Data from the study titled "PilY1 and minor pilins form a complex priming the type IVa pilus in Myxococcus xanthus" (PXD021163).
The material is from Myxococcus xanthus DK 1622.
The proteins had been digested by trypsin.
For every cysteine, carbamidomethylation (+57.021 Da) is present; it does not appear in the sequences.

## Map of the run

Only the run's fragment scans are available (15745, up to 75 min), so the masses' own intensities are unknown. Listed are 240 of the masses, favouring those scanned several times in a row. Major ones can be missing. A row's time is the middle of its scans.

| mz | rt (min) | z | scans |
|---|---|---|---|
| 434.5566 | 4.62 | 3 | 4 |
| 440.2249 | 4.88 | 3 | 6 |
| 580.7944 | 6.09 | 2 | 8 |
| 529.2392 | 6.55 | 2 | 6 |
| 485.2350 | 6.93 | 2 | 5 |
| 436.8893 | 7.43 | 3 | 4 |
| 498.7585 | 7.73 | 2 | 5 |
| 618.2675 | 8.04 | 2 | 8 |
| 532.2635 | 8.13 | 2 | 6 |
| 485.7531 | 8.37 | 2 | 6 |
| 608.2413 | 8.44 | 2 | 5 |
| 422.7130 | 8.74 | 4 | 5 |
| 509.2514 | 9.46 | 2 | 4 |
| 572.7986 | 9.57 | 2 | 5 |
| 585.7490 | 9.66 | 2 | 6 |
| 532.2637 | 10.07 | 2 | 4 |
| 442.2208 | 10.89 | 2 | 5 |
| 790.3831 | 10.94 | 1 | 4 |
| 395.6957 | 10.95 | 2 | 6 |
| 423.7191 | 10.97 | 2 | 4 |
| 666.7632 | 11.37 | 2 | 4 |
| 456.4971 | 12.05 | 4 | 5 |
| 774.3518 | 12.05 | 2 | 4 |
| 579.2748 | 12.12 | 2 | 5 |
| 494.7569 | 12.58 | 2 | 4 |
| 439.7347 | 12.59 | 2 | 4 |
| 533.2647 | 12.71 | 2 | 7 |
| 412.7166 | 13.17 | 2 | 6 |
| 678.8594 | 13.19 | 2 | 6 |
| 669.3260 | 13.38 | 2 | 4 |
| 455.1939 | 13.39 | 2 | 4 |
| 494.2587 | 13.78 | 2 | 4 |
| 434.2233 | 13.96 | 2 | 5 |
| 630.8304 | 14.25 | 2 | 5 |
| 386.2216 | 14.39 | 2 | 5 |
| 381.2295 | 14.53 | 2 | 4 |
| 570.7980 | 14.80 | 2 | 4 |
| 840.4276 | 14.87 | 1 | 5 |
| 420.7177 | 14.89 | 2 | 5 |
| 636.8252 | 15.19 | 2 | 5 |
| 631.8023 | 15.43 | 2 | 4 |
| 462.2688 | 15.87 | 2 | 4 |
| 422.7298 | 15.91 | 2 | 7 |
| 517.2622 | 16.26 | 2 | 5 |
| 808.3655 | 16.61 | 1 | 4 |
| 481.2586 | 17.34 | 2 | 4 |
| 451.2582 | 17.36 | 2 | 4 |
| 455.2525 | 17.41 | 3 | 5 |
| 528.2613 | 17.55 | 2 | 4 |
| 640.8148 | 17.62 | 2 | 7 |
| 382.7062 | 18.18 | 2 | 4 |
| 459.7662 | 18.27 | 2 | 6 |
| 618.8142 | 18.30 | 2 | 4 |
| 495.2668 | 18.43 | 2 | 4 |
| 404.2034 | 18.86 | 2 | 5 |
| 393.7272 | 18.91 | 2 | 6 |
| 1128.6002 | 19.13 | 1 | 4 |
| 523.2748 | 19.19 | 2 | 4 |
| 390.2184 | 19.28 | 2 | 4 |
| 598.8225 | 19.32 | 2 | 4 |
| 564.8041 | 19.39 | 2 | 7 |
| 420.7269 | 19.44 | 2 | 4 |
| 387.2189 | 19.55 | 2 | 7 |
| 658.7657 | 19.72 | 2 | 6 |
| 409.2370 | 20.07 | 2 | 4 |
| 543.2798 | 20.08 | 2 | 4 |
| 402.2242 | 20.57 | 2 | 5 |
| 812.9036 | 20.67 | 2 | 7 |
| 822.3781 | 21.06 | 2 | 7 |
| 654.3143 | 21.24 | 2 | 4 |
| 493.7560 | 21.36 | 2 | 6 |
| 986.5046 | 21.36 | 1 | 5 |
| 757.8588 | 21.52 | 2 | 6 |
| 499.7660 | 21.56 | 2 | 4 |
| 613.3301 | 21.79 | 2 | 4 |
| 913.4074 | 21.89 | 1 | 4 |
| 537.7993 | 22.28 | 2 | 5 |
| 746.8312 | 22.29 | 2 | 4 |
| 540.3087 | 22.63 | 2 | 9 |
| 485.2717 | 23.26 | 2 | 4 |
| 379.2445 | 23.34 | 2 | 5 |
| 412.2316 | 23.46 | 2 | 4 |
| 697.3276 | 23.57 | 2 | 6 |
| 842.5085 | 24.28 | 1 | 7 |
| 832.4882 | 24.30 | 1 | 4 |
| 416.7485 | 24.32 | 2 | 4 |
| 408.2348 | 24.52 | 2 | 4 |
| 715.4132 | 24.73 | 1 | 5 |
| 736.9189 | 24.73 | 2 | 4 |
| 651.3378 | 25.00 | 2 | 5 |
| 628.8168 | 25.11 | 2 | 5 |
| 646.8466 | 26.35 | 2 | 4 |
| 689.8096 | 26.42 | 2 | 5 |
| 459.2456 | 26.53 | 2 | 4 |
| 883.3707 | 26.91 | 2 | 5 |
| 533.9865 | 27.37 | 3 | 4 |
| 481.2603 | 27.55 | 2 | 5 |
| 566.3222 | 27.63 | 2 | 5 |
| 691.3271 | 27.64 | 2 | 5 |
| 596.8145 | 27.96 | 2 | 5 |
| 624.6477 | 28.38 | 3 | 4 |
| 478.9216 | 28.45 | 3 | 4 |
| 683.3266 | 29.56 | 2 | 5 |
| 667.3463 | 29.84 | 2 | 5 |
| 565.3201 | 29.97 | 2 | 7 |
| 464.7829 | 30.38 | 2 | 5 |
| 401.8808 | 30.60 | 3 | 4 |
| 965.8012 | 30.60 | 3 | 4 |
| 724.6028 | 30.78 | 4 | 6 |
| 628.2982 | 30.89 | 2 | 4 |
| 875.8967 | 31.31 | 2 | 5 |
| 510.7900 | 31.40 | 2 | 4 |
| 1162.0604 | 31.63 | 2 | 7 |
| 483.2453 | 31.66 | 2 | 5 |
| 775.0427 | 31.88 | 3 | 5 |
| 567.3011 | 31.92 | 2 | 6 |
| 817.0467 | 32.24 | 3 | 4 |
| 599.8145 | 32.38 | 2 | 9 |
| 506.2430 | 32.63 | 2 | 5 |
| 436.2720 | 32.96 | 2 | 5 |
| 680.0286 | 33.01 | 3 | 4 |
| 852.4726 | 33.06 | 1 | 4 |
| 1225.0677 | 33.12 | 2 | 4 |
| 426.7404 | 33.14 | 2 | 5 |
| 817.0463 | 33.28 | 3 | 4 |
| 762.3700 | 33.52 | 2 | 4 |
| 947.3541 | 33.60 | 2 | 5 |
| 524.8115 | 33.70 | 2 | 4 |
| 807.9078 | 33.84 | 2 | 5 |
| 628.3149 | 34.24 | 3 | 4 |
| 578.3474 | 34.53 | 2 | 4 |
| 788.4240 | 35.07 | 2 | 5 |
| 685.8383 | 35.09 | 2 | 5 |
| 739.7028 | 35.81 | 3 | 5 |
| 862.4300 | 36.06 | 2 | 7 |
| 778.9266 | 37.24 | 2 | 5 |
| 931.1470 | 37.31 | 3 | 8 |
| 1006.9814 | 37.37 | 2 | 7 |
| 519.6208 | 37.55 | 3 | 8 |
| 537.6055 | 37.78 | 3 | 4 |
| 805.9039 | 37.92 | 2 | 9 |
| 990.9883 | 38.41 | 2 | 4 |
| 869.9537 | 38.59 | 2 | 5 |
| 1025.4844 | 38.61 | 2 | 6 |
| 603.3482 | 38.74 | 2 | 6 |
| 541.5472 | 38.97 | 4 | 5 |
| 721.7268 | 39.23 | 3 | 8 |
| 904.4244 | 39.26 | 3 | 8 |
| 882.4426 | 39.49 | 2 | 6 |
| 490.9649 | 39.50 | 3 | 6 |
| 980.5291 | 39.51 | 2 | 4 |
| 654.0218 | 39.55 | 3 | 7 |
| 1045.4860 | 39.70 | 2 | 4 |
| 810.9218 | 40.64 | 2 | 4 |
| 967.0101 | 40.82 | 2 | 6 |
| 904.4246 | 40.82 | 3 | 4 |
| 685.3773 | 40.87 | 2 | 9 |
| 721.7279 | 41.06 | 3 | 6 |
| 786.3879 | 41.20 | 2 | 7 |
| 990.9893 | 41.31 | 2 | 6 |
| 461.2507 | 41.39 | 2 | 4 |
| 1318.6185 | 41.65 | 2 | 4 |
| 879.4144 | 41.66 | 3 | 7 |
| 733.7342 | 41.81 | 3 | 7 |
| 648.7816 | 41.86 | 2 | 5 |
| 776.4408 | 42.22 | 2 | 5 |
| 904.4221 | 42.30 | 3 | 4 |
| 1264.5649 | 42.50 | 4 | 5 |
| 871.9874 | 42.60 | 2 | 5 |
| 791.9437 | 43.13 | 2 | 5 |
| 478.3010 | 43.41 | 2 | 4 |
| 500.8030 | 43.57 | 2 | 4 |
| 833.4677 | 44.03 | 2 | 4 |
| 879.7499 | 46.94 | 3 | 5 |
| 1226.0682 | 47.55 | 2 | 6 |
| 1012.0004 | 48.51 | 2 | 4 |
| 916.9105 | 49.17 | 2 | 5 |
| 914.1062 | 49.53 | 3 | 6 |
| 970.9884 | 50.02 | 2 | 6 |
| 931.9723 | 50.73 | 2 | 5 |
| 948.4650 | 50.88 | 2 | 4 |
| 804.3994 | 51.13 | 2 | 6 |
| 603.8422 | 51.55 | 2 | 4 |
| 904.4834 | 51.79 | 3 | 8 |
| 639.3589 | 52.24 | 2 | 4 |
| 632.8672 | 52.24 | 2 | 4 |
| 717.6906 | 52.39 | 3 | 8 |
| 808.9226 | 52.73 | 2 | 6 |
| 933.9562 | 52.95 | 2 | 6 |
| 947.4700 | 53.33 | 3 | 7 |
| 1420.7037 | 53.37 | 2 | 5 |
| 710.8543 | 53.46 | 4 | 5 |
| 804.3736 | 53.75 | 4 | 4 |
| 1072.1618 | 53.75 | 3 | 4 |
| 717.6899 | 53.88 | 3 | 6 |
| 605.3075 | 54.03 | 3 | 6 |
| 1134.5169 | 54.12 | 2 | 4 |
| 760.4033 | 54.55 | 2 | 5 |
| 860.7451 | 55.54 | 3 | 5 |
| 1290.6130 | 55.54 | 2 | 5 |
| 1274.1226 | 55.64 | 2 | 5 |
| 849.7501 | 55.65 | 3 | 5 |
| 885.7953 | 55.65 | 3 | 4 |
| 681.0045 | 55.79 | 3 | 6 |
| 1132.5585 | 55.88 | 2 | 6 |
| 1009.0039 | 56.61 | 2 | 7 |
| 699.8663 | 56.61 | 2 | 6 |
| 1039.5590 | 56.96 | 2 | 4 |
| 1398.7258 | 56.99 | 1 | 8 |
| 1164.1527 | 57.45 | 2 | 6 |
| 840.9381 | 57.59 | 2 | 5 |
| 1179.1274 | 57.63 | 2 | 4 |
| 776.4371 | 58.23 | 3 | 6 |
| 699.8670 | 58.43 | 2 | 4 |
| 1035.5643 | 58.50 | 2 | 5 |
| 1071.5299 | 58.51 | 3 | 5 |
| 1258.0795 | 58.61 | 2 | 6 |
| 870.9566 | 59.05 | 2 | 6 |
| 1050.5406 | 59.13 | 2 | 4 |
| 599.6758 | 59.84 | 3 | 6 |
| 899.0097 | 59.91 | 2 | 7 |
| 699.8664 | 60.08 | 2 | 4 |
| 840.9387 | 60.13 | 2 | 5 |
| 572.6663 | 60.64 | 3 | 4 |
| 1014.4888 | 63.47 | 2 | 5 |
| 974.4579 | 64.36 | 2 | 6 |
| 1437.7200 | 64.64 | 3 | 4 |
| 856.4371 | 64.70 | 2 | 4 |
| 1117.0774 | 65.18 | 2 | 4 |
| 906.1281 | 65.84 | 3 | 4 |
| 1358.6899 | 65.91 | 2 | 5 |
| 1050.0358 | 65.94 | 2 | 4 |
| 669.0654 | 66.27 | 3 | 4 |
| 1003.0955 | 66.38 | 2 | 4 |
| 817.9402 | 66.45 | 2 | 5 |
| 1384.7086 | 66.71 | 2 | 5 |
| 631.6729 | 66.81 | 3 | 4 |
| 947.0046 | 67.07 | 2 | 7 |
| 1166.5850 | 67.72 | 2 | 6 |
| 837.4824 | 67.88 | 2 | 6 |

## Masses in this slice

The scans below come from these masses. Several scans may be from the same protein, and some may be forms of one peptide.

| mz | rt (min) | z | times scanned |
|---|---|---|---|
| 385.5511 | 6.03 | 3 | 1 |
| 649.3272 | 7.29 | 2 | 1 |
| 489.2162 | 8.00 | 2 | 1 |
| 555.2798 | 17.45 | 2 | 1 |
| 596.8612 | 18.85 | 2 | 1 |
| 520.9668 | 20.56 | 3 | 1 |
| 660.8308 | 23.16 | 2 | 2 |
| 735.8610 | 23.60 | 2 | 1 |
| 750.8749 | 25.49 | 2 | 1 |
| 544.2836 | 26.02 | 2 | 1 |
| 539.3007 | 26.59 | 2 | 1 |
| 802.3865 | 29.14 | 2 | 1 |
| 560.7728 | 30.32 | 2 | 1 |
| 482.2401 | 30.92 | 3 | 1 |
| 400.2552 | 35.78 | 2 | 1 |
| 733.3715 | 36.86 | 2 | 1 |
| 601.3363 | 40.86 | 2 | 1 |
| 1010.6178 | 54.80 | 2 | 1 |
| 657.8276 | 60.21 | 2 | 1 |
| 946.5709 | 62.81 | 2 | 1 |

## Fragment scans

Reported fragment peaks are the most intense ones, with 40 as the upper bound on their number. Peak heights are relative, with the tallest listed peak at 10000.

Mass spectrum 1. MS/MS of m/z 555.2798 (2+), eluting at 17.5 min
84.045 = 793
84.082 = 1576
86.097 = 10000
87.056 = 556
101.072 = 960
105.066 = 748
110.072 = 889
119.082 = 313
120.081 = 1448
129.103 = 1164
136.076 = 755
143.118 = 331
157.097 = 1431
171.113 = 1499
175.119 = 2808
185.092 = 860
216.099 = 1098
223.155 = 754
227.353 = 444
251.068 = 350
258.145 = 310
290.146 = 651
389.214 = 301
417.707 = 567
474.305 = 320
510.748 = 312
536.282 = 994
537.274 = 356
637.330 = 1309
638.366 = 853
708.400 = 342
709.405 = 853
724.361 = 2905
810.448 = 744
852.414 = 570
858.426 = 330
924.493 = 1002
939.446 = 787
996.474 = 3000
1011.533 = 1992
Assignments: 175.119 [y1 +R]; 290.146 [y2 +D]; 389.214 [y3 +V]; 536.282 [y4 +F]; 637.330 [y5 +T]; 724.361 [y6 +S]; 852.414 [y7 +Q]; 939.446 [y8 +S]; 996.474 [y9 +G]; 171.113 [b2 +IG]; 258.145 [b3 +S]; 417.707 [y7-H2O^2]; 143.118 [a2]; 216.099 [int. SQ]; 84.045 [imm Q-NH3]; 86.097 [imm L/I]; 101.072 [imm Q]; 120.081 [imm F]
Call: IGSQSTFVDR (confidence 0.90)

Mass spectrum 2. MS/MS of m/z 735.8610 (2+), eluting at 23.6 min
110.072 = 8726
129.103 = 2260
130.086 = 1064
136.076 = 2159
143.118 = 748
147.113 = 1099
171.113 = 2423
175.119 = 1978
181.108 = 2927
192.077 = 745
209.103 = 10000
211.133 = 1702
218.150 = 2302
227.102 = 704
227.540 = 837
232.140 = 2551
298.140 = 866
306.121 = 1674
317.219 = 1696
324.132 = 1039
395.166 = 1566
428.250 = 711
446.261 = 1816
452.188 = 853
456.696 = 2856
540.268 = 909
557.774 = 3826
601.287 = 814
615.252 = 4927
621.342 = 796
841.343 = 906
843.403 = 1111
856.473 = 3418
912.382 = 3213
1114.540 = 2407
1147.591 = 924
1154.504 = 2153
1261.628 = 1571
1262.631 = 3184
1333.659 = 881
Assignments: 147.113 [y1 +K]; 218.150 [y2 +A]; 317.219 [y3 +V]; 446.261 [y4 +E]; 856.473 [y8]; 1147.591 [y11 +AGY]; 1262.631 [y12 +D]; 1333.659 [y13 +A]; 209.103 [b2 +HA]; 324.132 [b3 +D]; 395.166 [b4 +A]; 452.188 [b5 +G]; 615.252 [b6 +Y]; 841.343 [b8 +PE]; 912.382 [b9 +A]; 456.696 [b9^2]; 1154.504 [b11 +IE]; 129.103 [y1-H2O]; 130.086 [y1-NH3]; 428.250 [y4-H2O]; 306.121 [b3-H2O]; 181.108 [a2]; 143.118 [int. VA-CO]; 171.113 [int. VA]; 227.102 [int. PE]; 298.140 [int. PEA]; 540.268 [int. PEAIE]; 110.072 [imm H]; 136.076 [imm Y]
Call: HADAGYPEAIEVAK (confidence 0.90)

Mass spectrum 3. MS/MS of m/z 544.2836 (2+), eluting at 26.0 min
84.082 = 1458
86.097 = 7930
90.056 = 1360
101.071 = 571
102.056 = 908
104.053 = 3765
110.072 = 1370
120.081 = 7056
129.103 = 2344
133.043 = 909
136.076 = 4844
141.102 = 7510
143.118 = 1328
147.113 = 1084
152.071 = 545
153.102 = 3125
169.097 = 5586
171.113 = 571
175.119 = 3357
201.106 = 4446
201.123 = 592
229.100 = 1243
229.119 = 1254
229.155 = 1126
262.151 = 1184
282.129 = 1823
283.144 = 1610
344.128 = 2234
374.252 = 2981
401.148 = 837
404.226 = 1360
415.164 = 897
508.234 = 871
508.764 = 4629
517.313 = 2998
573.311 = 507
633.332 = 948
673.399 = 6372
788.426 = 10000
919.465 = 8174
Assignments: 175.119 [y1 +R]; 404.226 [y3 +QT]; 517.313 [y4 +L]; 673.399 [y6 +GV]; 788.426 [y7 +D]; 919.465 [y8 +M]; 508.764 [y9^2 +P]; 169.097 [b2 +AP]; 415.164 [b4 +MD]; 282.129 [b3-H2O]; 141.102 [a2]; 201.106 [int. PM-CO]; 229.100 [int. PM]; 344.128 [int. PMD]; 401.148 [int. PMDG]; 86.097 [imm L/I]; 101.071 [imm Q]; 104.053 [imm M]
Call: APMDGVLQTR (confidence 0.99)

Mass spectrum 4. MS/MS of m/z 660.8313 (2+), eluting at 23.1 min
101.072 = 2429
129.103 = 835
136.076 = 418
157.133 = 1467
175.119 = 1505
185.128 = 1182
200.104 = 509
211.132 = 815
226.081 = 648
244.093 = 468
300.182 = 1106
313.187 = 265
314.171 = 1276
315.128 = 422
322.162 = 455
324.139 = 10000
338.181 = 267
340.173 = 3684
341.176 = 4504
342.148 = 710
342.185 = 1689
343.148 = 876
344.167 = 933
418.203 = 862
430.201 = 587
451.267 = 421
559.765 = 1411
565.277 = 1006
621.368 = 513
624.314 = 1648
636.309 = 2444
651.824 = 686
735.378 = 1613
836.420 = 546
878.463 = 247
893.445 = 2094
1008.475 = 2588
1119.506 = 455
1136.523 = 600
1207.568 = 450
Assignments: 175.119 [y1 +R]; 418.203 [y4 +GGE]; 565.277 [y5 +F]; 636.309 [y6 +A]; 735.378 [y7 +V]; 836.420 [y8 +T]; 893.445 [y9 +G]; 1008.475 [y10 +D]; 1136.523 [y11 +Q]; 1207.568 [y12 +A]; 185.128 [b2 +LA]; 313.187 [b3 +Q]; 1119.506 [y11-NH3]; 559.765 [y11-H2O^2]; 157.133 [a2]; 651.824 [parent-H2O^2]; 226.081 [int. GGE-H2O]; 244.093 [int. GGE]; 315.128 [int. AQD]; 101.072 [imm Q]
Call: LAQDGTVAFGGER (confidence 0.99)

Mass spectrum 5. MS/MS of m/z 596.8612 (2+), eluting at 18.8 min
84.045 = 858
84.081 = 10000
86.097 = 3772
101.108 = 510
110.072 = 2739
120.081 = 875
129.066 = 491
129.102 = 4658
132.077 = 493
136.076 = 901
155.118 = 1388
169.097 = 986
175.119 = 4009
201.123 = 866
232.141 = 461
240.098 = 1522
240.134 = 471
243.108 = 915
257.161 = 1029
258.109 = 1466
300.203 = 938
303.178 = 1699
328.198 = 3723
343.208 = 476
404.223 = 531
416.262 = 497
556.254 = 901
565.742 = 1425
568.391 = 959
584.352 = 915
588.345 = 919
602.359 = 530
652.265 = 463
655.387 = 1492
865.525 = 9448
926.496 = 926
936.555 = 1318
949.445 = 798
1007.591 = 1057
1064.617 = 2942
Assignments: 175.119 [y1 +R]; 343.208 [y3 +PA]; 584.352 [y5 +IQ]; 655.387 [y6 +A]; 865.525 [y8 +PL]; 936.555 [y9 +A]; 1007.591 [y10 +A]; 1064.617 [y11 +G]; 257.161 [b3 +KGA]; 328.198 [b4 +A]; 169.097 [b2-NH3]; 240.134 [b3-NH3]; 101.108 [a1]; 300.203 [a4]; 588.345 [parent-NH3^2]; 129.066 [int. GA]; 84.045 [imm Q-NH3]; 84.081 [imm K-NH3]; 86.097 [imm L/I]
Call: KGAAPLAIQPAR (confidence 0.99)

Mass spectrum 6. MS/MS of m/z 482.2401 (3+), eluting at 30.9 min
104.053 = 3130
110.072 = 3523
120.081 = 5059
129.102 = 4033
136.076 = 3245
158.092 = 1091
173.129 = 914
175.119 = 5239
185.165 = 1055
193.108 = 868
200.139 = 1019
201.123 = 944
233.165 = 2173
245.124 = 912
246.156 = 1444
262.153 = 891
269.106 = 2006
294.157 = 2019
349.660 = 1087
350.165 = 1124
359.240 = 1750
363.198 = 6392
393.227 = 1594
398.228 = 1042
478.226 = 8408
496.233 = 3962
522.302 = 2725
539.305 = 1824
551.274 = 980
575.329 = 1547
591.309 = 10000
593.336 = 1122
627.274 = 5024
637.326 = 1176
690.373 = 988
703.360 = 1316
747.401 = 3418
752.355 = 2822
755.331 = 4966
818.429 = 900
Assignments: 175.119 [y1 +R]; 262.153 [y2 +S]; 363.198 [y3 +T]; 478.226 [y4 +D]; 591.309 [y5 +L]; 690.373 [y6 +V]; 747.401 [y7 +G]; 818.429 [y8 +A]; 269.106 [b2 +HM]; 496.233 [b5 +VAG]; 627.274 [b6 +M]; 349.660 [b7^2 +A]; 755.331 [b8 +G]; 158.092 [y1-NH3]; 245.124 [y2-NH3]; 350.165 [b3-H2O]; 104.053 [imm M]; 110.072 [imm H]
Call: HMVAGMAGVLDTSR (confidence 0.99)

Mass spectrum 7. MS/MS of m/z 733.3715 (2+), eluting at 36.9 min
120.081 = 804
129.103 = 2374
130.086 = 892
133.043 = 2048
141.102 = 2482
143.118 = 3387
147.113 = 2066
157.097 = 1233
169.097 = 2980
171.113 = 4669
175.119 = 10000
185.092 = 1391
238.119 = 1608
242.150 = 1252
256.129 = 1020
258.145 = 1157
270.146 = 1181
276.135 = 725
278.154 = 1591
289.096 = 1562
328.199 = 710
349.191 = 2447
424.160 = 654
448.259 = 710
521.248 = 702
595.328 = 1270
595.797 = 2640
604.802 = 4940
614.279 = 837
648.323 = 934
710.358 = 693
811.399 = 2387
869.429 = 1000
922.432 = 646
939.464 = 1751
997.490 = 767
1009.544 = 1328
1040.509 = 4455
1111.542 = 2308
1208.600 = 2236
Assignments: 147.113 [y1 +K]; 278.154 [y2 +M]; 349.191 [y3 +A]; 448.259 [y4 +V]; 595.328 [y5 +F]; 710.358 [y6 +D]; 811.399 [y7 +T]; 939.464 [y8 +Q]; 1040.509 [y9 +T]; 1111.542 [y10 +A]; 1208.600 [y11 +P]; 604.802 [y11^2]; 648.323 [y12^2 +S]; 171.113 [b2 +GL]; 258.145 [b3 +S]; 129.103 [y1-H2O]; 130.086 [y1-NH3]; 922.432 [y8-NH3]; 595.797 [y11-H2O^2]; 143.118 [a2]; 141.102 [int. PA-CO]; 157.097 [int. SP-CO]; 169.097 [int. PA]; 185.092 [int. SP]; 238.119 [int. SPA-H2O]; 256.129 [int. SPA]; 270.146 [int. PAT]; 614.279 [int. PATQTD]; 120.081 [imm F]
Call: GLSPATQTDFVAMK (confidence 0.99)

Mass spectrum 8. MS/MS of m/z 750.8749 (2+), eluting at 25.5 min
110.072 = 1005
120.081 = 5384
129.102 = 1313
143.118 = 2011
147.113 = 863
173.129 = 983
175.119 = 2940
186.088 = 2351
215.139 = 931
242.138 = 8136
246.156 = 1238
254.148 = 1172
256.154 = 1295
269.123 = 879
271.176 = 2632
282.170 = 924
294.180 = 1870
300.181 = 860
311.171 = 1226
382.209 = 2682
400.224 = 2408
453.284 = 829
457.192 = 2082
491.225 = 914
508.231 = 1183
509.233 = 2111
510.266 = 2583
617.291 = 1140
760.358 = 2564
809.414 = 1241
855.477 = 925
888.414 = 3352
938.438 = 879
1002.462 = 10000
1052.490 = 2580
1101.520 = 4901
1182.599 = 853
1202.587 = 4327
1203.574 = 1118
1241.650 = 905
Assignments: 175.119 [y1 +R]; 246.156 [y2 +A]; 510.266 [y4 +TY]; 760.358 [y6 +SY]; 888.414 [y7 +Q]; 1002.462 [y8 +N]; 1101.520 [y9 +V]; 1202.587 [y10 +T]; 186.088 [b3 +AGG]; 400.224 [b5 +LT]; 382.209 [b5-H2O]; 215.139 [int. LT]
Call: AGGLTVNQSYTYAR (confidence 0.99)

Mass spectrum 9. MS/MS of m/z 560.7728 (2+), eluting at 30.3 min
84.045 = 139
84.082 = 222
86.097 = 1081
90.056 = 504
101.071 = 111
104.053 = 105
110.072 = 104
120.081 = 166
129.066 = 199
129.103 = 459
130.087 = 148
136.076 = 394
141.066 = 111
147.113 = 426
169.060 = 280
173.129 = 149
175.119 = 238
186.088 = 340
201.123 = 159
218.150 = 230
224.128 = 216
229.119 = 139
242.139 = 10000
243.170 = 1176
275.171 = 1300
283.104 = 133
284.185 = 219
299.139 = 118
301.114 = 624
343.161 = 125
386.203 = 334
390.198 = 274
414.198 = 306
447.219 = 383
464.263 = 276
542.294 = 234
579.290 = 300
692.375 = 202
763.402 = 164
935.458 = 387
Assignments: 175.119 [y1 +R]; 464.263 [y4 +AAF]; 579.290 [y5 +D]; 692.375 [y6 +L]; 935.458 [y9 +GDA]; 186.088 [b2 +GQ]; 169.060 [b2-NH3]; 84.045 [imm Q-NH3]; 86.097 [imm L/I]; 101.071 [imm Q]; 120.081 [imm F]
Call: GQGDALDAAFR (confidence 0.95)

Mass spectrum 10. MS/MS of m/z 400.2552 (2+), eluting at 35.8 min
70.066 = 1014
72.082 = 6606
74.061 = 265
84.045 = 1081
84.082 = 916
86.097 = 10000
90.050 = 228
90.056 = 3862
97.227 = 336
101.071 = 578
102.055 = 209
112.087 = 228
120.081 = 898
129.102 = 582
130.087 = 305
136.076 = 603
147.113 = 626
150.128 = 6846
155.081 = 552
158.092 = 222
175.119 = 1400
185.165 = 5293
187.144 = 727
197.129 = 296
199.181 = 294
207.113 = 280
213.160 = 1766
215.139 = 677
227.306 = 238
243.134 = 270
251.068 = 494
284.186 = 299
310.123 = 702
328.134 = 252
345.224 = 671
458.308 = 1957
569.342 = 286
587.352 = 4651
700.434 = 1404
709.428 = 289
Assignments: 175.119 [y1 +R]; 345.224 [y3 +GL]; 458.308 [y4 +L]; 587.352 [y5 +E]; 700.434 [y6 +L]; 213.160 [b2 +VL]; 158.092 [y1-NH3]; 569.342 [y5-H2O]; 185.165 [a2]; 215.139 [int. LE-CO]; 243.134 [int. LE]; 72.082 [imm V]; 84.045 [imm E-H2O]; 86.097 [imm L/I]; 102.055 [imm E]; 112.087 [imm R-NH3]
Call: VLELGLR (confidence 0.99)

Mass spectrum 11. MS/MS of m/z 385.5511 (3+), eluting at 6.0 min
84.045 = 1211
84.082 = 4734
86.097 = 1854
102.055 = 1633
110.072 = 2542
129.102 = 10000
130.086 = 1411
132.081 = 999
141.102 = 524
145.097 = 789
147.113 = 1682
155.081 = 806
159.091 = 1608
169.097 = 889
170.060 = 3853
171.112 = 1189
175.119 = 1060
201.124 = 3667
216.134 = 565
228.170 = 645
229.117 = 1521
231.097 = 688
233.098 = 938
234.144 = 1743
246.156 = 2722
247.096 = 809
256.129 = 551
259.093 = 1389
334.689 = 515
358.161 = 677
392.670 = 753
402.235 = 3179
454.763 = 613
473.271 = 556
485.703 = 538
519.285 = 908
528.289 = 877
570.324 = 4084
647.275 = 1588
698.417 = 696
Assignments: 147.113 [y1 +K]; 234.144 [y2 +S]; 402.235 [y4 +PA]; 473.271 [y5 +A]; 570.324 [y6 +P]; 698.417 [y7 +K]; 528.289 [y10^2 +EEV]; 229.117 [b2 +VE]; 358.161 [b3 +E]; 129.102 [y1-H2O]; 130.086 [y1-NH3]; 216.134 [y2-H2O]; 454.763 [y9-H2O^2]; 519.285 [y10-H2O^2]; 201.124 [a2]; 256.129 [int. PAS]; 84.045 [imm E-H2O]; 84.082 [imm K-NH3]; 102.055 [imm E]
Call: VEEVKPAPASK (confidence 0.99)

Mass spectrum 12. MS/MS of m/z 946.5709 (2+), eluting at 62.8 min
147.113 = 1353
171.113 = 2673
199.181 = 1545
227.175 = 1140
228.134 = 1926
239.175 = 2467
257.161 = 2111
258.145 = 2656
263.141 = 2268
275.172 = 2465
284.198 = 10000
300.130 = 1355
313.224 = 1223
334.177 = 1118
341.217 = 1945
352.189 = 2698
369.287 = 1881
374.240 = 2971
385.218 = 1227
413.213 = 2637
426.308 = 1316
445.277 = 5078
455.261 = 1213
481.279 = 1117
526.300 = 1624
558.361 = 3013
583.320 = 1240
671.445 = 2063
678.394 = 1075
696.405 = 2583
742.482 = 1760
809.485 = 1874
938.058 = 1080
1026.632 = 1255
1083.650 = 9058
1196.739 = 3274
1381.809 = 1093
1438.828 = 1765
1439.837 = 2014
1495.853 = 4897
Assignments: 147.113 [y1 +K]; 275.172 [y2 +Q]; 374.240 [y3 +V]; 445.277 [y4 +A]; 558.361 [y5 +L]; 671.445 [y6 +L]; 742.482 [y7 +A]; 1026.632 [y10 +GNL]; 1083.650 [y11 +G]; 1196.739 [y12 +I]; 1381.809 [y14 +GQ]; 1438.828 [y15 +G]; 1495.853 [y16 +G]; 171.113 [b2 +IG]; 284.198 [b3 +L]; 696.405 [b8]; 809.485 [b9 +I]; 257.161 [y2-H2O]; 258.145 [y2-NH3]; 678.394 [b8-H2O]; 938.058 [parent-NH3^2]; 199.181 [int. LI-CO]; 227.175 [int. LI]; 228.134 [int. NL]; 300.130 [int. GGGQ]; 341.217 [int. GLIG]; 1439.837 [y15 isotope]
Call: IGLIGGGQIGGNLALLAVQK (confidence 0.99)

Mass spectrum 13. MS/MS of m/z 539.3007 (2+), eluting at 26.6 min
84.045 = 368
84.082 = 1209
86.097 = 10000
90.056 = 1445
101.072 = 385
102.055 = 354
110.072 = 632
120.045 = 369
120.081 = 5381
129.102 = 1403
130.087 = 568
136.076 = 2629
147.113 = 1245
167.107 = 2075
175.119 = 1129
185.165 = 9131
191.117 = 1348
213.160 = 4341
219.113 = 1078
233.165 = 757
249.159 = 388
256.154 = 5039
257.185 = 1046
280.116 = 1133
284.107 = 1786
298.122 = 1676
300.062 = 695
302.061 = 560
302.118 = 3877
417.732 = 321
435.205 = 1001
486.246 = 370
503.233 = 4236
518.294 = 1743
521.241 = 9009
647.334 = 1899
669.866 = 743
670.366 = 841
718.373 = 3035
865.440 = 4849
Assignments: 147.113 [y1 +K]; 518.294 [y5]; 647.334 [y6 +E]; 718.373 [y7 +A]; 865.440 [y8 +F]; 213.160 [b2 +VL]; 129.102 [y1-H2O]; 130.087 [y1-NH3]; 185.165 [a2]; 191.117 [int. FA-CO]; 219.113 [int. FA]; 84.045 [imm E-H2O]; 84.082 [imm K-NH3]; 86.097 [imm L/I]; 101.072 [imm Q]; 102.055 [imm E]; 120.081 [imm F]
Call: VLFAEGQSVK (confidence 0.99)

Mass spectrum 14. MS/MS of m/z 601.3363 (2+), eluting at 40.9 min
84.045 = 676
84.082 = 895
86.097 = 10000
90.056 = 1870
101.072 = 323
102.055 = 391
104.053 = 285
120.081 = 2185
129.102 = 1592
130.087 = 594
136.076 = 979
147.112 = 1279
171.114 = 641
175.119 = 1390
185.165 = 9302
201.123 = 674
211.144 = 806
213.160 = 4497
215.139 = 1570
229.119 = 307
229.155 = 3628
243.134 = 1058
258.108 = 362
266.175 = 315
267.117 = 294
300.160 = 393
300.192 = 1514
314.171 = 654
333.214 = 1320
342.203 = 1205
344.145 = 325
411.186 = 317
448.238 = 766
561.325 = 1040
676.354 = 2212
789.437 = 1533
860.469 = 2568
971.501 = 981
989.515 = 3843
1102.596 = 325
Assignments: 147.112 [y1 +K]; 333.214 [y3 +SV]; 448.238 [y4 +D]; 561.325 [y5 +L]; 676.354 [y6 +D]; 789.437 [y7 +I]; 860.469 [y8 +A]; 989.515 [y9 +E]; 1102.596 [y10 +L]; 213.160 [b2 +VL]; 342.203 [b3 +E]; 129.102 [y1-H2O]; 130.087 [y1-NH3]; 229.155 [y2-NH3]; 971.501 [y9-H2O]; 185.165 [a2]; 201.123 [int. ID-CO]; 215.139 [int. LE-CO]; 229.119 [int. ID]; 243.134 [int. LE]; 314.171 [int. LEA]; 344.145 [int. DLD]; 84.045 [imm E-H2O]; 84.082 [imm K-NH3]; 86.097 [imm L/I]; 102.055 [imm E]
Call: VLEAIDLDSVK (confidence 0.99)

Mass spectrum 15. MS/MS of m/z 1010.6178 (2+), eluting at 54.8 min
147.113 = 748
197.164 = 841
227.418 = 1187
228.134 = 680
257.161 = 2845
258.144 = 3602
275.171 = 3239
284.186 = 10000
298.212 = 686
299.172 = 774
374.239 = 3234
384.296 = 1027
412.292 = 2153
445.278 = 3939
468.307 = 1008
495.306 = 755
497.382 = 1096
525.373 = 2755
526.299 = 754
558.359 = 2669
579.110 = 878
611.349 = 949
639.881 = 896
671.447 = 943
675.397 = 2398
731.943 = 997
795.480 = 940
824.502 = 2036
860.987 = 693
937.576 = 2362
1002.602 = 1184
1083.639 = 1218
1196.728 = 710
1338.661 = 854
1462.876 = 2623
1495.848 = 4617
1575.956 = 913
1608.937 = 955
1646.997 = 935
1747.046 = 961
Relative to scan 12, the neutral mass is about 128.09 Da heavier. Shared peaks include scan 12's y2, y3, y4, y5, y6, y11, y12 and y16. Shifted by that mass: scan 12's b3 to 412.292 (b4 here), b8 to 824.502 (b9 here), b9 to 937.576 (b10 here).
Assignments: 147.113 [y1 +K]; 275.171 [y2 +Q]; 374.239 [y3 +V]; 445.278 [y4 +A]; 558.359 [y5 +L]; 671.447 [y6 +L]; 1083.639 [y11]; 1196.728 [y12 +I]; 1495.848 [y16]; 1608.937 [y17 +I]; 412.292 [b4]; 525.373 [b5 +I]; 824.502 [b9]; 937.576 [b10 +I]; 639.881 [b14^2]; 675.397 [b15^2 +A]; 1462.876 [b16 +L]; 731.943 [b16^2]; 1575.956 [b17 +L]; 1646.997 [b18 +A]; 257.161 [y2-H2O]; 258.144 [y2-NH3]; 384.296 [a4]; 497.382 [a5]; 228.134 [int. NL]; 298.212 [int. LAL]; 299.172 [int. GQI]
Call: KIGLIGGGQIGGNLALLAVQK (confidence 0.99)

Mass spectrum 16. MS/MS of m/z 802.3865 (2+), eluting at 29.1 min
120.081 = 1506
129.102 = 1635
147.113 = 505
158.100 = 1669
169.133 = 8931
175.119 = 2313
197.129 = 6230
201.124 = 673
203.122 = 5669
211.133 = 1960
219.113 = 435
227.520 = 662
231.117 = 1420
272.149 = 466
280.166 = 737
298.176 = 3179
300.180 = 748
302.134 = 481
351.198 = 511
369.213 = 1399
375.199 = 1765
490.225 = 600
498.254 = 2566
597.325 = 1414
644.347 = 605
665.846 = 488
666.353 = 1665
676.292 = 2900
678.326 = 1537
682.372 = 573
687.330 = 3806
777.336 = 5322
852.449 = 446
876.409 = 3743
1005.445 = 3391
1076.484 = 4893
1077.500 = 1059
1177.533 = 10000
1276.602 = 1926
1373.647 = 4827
Assignments: 175.119 [y1 +R]; 375.199 [y3 +AE]; 490.225 [y4 +D]; 676.292 [y6 +GE]; 777.336 [y7 +T]; 876.409 [y8 +V]; 1005.445 [y9 +E]; 1076.484 [y10 +A]; 1177.533 [y11 +T]; 1276.602 [y12 +V]; 1373.647 [y13 +P]; 687.330 [y13^2]; 231.117 [b2 +MV]; 678.326 [y13-H2O^2]; 203.122 [a2]; 169.133 [int. VP-CO]; 197.129 [int. VP]; 201.124 [int. VT]; 280.166 [int. PVT-H2O]; 298.176 [int. PVT]; 302.134 [int. TAE]; 369.213 [int. PVTA]; 498.254 [int. PVTAE]; 597.325 [int. PVTAEV]
Call: MVPVTAEVTGEDAER (confidence 0.99)

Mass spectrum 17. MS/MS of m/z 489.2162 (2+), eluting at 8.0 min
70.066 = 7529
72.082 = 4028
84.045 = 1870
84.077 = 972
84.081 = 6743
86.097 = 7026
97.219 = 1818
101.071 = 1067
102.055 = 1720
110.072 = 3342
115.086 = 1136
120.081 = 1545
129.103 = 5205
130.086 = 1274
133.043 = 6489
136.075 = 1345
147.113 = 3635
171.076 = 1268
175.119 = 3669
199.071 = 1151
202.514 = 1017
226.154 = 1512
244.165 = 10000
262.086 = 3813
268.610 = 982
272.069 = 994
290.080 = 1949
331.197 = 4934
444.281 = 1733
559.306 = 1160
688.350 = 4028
Assignments: 147.113 [y1 +K]; 244.165 [y2 +P]; 331.197 [y3 +S]; 444.281 [y4 +I]; 559.306 [y5 +D]; 688.350 [y6 +E]; 290.080 [b2 +CE]; 129.103 [y1-H2O]; 130.086 [y1-NH3]; 226.154 [y2-H2O]; 272.069 [b2-H2O]; 133.043 [a1]; 262.086 [a2]; 70.066 [imm P]; 84.045 [imm E-H2O]; 84.081 [imm K-NH3]; 86.097 [imm L/I]; 102.055 [imm E]
Call: CEEDISPK (confidence 0.99)

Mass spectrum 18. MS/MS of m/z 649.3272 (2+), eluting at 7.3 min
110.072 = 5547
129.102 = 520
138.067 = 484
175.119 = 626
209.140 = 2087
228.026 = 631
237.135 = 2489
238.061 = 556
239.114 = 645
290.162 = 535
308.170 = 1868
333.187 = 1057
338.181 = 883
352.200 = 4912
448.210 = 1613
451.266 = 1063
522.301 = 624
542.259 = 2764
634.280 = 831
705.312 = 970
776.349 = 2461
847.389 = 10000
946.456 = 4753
Assignments: 175.119 [y1 +R]; 333.187 [y3 +AS]; 448.210 [y4 +D]; 634.280 [y6 +AD]; 705.312 [y7 +A]; 776.349 [y8 +A]; 847.389 [y9 +A]; 946.456 [y10 +V]; 542.259 [y11^2 +H]; 352.200 [b3 +ITH]; 451.266 [b4 +V]; 522.301 [b5 +A]; 209.140 [int. HV-CO]; 237.135 [int. HV]; 239.114 [int. TH]; 308.170 [int. HVA]; 338.181 [int. THV]; 110.072 [imm H]
Call: ITHVAAAADDASR (confidence 0.99)

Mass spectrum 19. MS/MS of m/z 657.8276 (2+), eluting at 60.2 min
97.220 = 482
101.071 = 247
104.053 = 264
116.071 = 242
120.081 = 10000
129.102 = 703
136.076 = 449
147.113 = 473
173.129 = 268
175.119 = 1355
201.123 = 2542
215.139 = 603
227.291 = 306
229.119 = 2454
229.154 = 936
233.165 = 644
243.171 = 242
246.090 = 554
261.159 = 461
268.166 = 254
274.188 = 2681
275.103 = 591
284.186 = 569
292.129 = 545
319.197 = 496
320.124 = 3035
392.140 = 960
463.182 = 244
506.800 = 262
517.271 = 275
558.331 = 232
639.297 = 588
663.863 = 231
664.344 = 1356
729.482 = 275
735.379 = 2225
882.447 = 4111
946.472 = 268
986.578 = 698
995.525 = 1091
Assignments: 175.119 [y1 +R]; 274.188 [y2 +V]; 517.271 [y4 +QD]; 664.344 [y5 +F]; 735.379 [y6 +A]; 882.447 [y7 +F]; 995.525 [y8 +I]; 320.124 [b3 +DGF]; 292.129 [a3]; 233.165 [int. FI-CO]; 261.159 [int. FI]; 101.071 [imm Q]; 120.081 [imm F]
Call: DGFIFAFQDVR (confidence 0.99)

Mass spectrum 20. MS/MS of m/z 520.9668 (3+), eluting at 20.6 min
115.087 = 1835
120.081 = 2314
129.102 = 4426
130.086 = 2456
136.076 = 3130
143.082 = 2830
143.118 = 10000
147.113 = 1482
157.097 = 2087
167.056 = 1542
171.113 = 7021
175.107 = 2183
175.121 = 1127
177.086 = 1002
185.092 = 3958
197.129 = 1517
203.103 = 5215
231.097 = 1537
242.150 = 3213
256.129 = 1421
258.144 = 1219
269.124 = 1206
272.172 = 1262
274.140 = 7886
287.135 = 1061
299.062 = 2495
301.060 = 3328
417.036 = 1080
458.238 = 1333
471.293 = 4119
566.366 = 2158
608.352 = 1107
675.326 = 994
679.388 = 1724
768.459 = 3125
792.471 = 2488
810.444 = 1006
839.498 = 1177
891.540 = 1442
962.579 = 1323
Assignments: 147.113 [y1 +K]; 471.293 [y4 +PVQ]; 608.352 [y5 +H]; 679.388 [y6 +A]; 792.471 [y7 +L]; 891.540 [y8 +V]; 962.579 [y9 +A]; 171.113 [b2 +AV]; 242.150 [b3 +A]; 129.102 [y1-H2O]; 130.086 [y1-NH3]; 258.144 [y2-NH3]; 143.118 [a2]; 287.135 [int. AGGT]
Call: AVAAAGGTAVLAHPVQK (confidence 0.99)

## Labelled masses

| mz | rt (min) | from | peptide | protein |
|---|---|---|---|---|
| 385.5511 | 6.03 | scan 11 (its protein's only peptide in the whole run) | VEEVKPAPASK | Uncharacterized protein (Q1DDY7) (rests on one peptide) |
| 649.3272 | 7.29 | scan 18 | ITHVAAAADDASR | Efflux transporter, RND family, MFP subunit (Q1D5I9) |
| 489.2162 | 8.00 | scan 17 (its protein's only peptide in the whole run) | CEEDISPK | RNA polymerase-binding protein DksA (Q1D7H2) (rests on one peptide) |
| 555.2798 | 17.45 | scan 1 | IGSQSTFVDR | Conserved domain protein (Q1D067) |
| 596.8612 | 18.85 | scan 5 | KGAAPLAIQPAR | Aldehyde dehydrogenase (Q1CWX3) |
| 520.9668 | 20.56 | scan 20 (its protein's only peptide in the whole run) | AVAAAGGTAVLAHPVQK | PHP domain protein (Q1D396) (rests on one peptide) |
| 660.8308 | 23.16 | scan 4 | LAQDGTVAFGGER | Aldehyde dehydrogenase (Q1CWX3) |
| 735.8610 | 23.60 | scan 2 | HADAGYPEAIEVAK | hutU |
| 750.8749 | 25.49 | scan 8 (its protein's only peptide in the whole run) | AGGLTVNQSYTYAR | Uncharacterized protein (Q1CXW5) (rests on one peptide) |
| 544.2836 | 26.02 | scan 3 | APMDGVLQTR | Efflux transporter, RND family, MFP subunit (Q1D5I9) |
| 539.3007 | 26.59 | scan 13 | VLFAEGQSVK | Efflux transporter, RND family, MFP subunit (Q1D5I9) |
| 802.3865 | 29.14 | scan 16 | MVPVTAEVTGEDAER | Efflux transporter, RND family, MFP subunit (Q1D5I9) |
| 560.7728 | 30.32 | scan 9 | GQGDALDAAFR | Conserved domain protein (Q1D067) |
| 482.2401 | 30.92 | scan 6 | HMVAGMAGVLDTSR | mdh |
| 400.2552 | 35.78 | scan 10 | VLELGLR | Efflux transporter, RND family, MFP subunit (Q1D5I9) |
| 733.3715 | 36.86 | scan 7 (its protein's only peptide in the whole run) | GLSPATQTDFVAMK | Lipoprotein (Q1D1S8) (rests on one peptide) |
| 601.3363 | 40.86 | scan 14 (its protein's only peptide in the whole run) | VLEAIDLDSVK | Glycosyl transferase, group 2 family protein (Q1D392) (rests on one peptide) |
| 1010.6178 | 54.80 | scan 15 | KIGLIGGGQIGGNLALLAVQK | mdh |
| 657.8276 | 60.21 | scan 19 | DGFIFAFQDVR | Hydrolase, CocE/NonD family (Q1D5T1) |
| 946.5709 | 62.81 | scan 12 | IGLIGGGQIGGNLALLAVQK | mdh |

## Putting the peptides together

- Scans 1 and 9: 2 peptides of Conserved domain protein (MXAN_5819, Q1D067). These scans cover residues 118-128 and 328-337 of its 370 residues.
- Scans 3, 10, 13, 16 and 18: 5 peptides of Efflux transporter, RND family, MFP subunit (MXAN_3904, Q1D5I9). These scans cover residues 84-93, 185-194, 253-280 and 328-334 of its 395 residues.
- Scans 4 and 5: 2 peptides of Aldehyde dehydrogenase (MXAN_6986, Q1CWX3). These scans cover residues 99-110 and 310-322 of its 468 residues.
- Scans 6, 12 and 15: 3 peptides of Malate dehydrogenase (mdh, Q6ZZC6). These scans cover residues 8-28 and 144-157 of its 314 residues.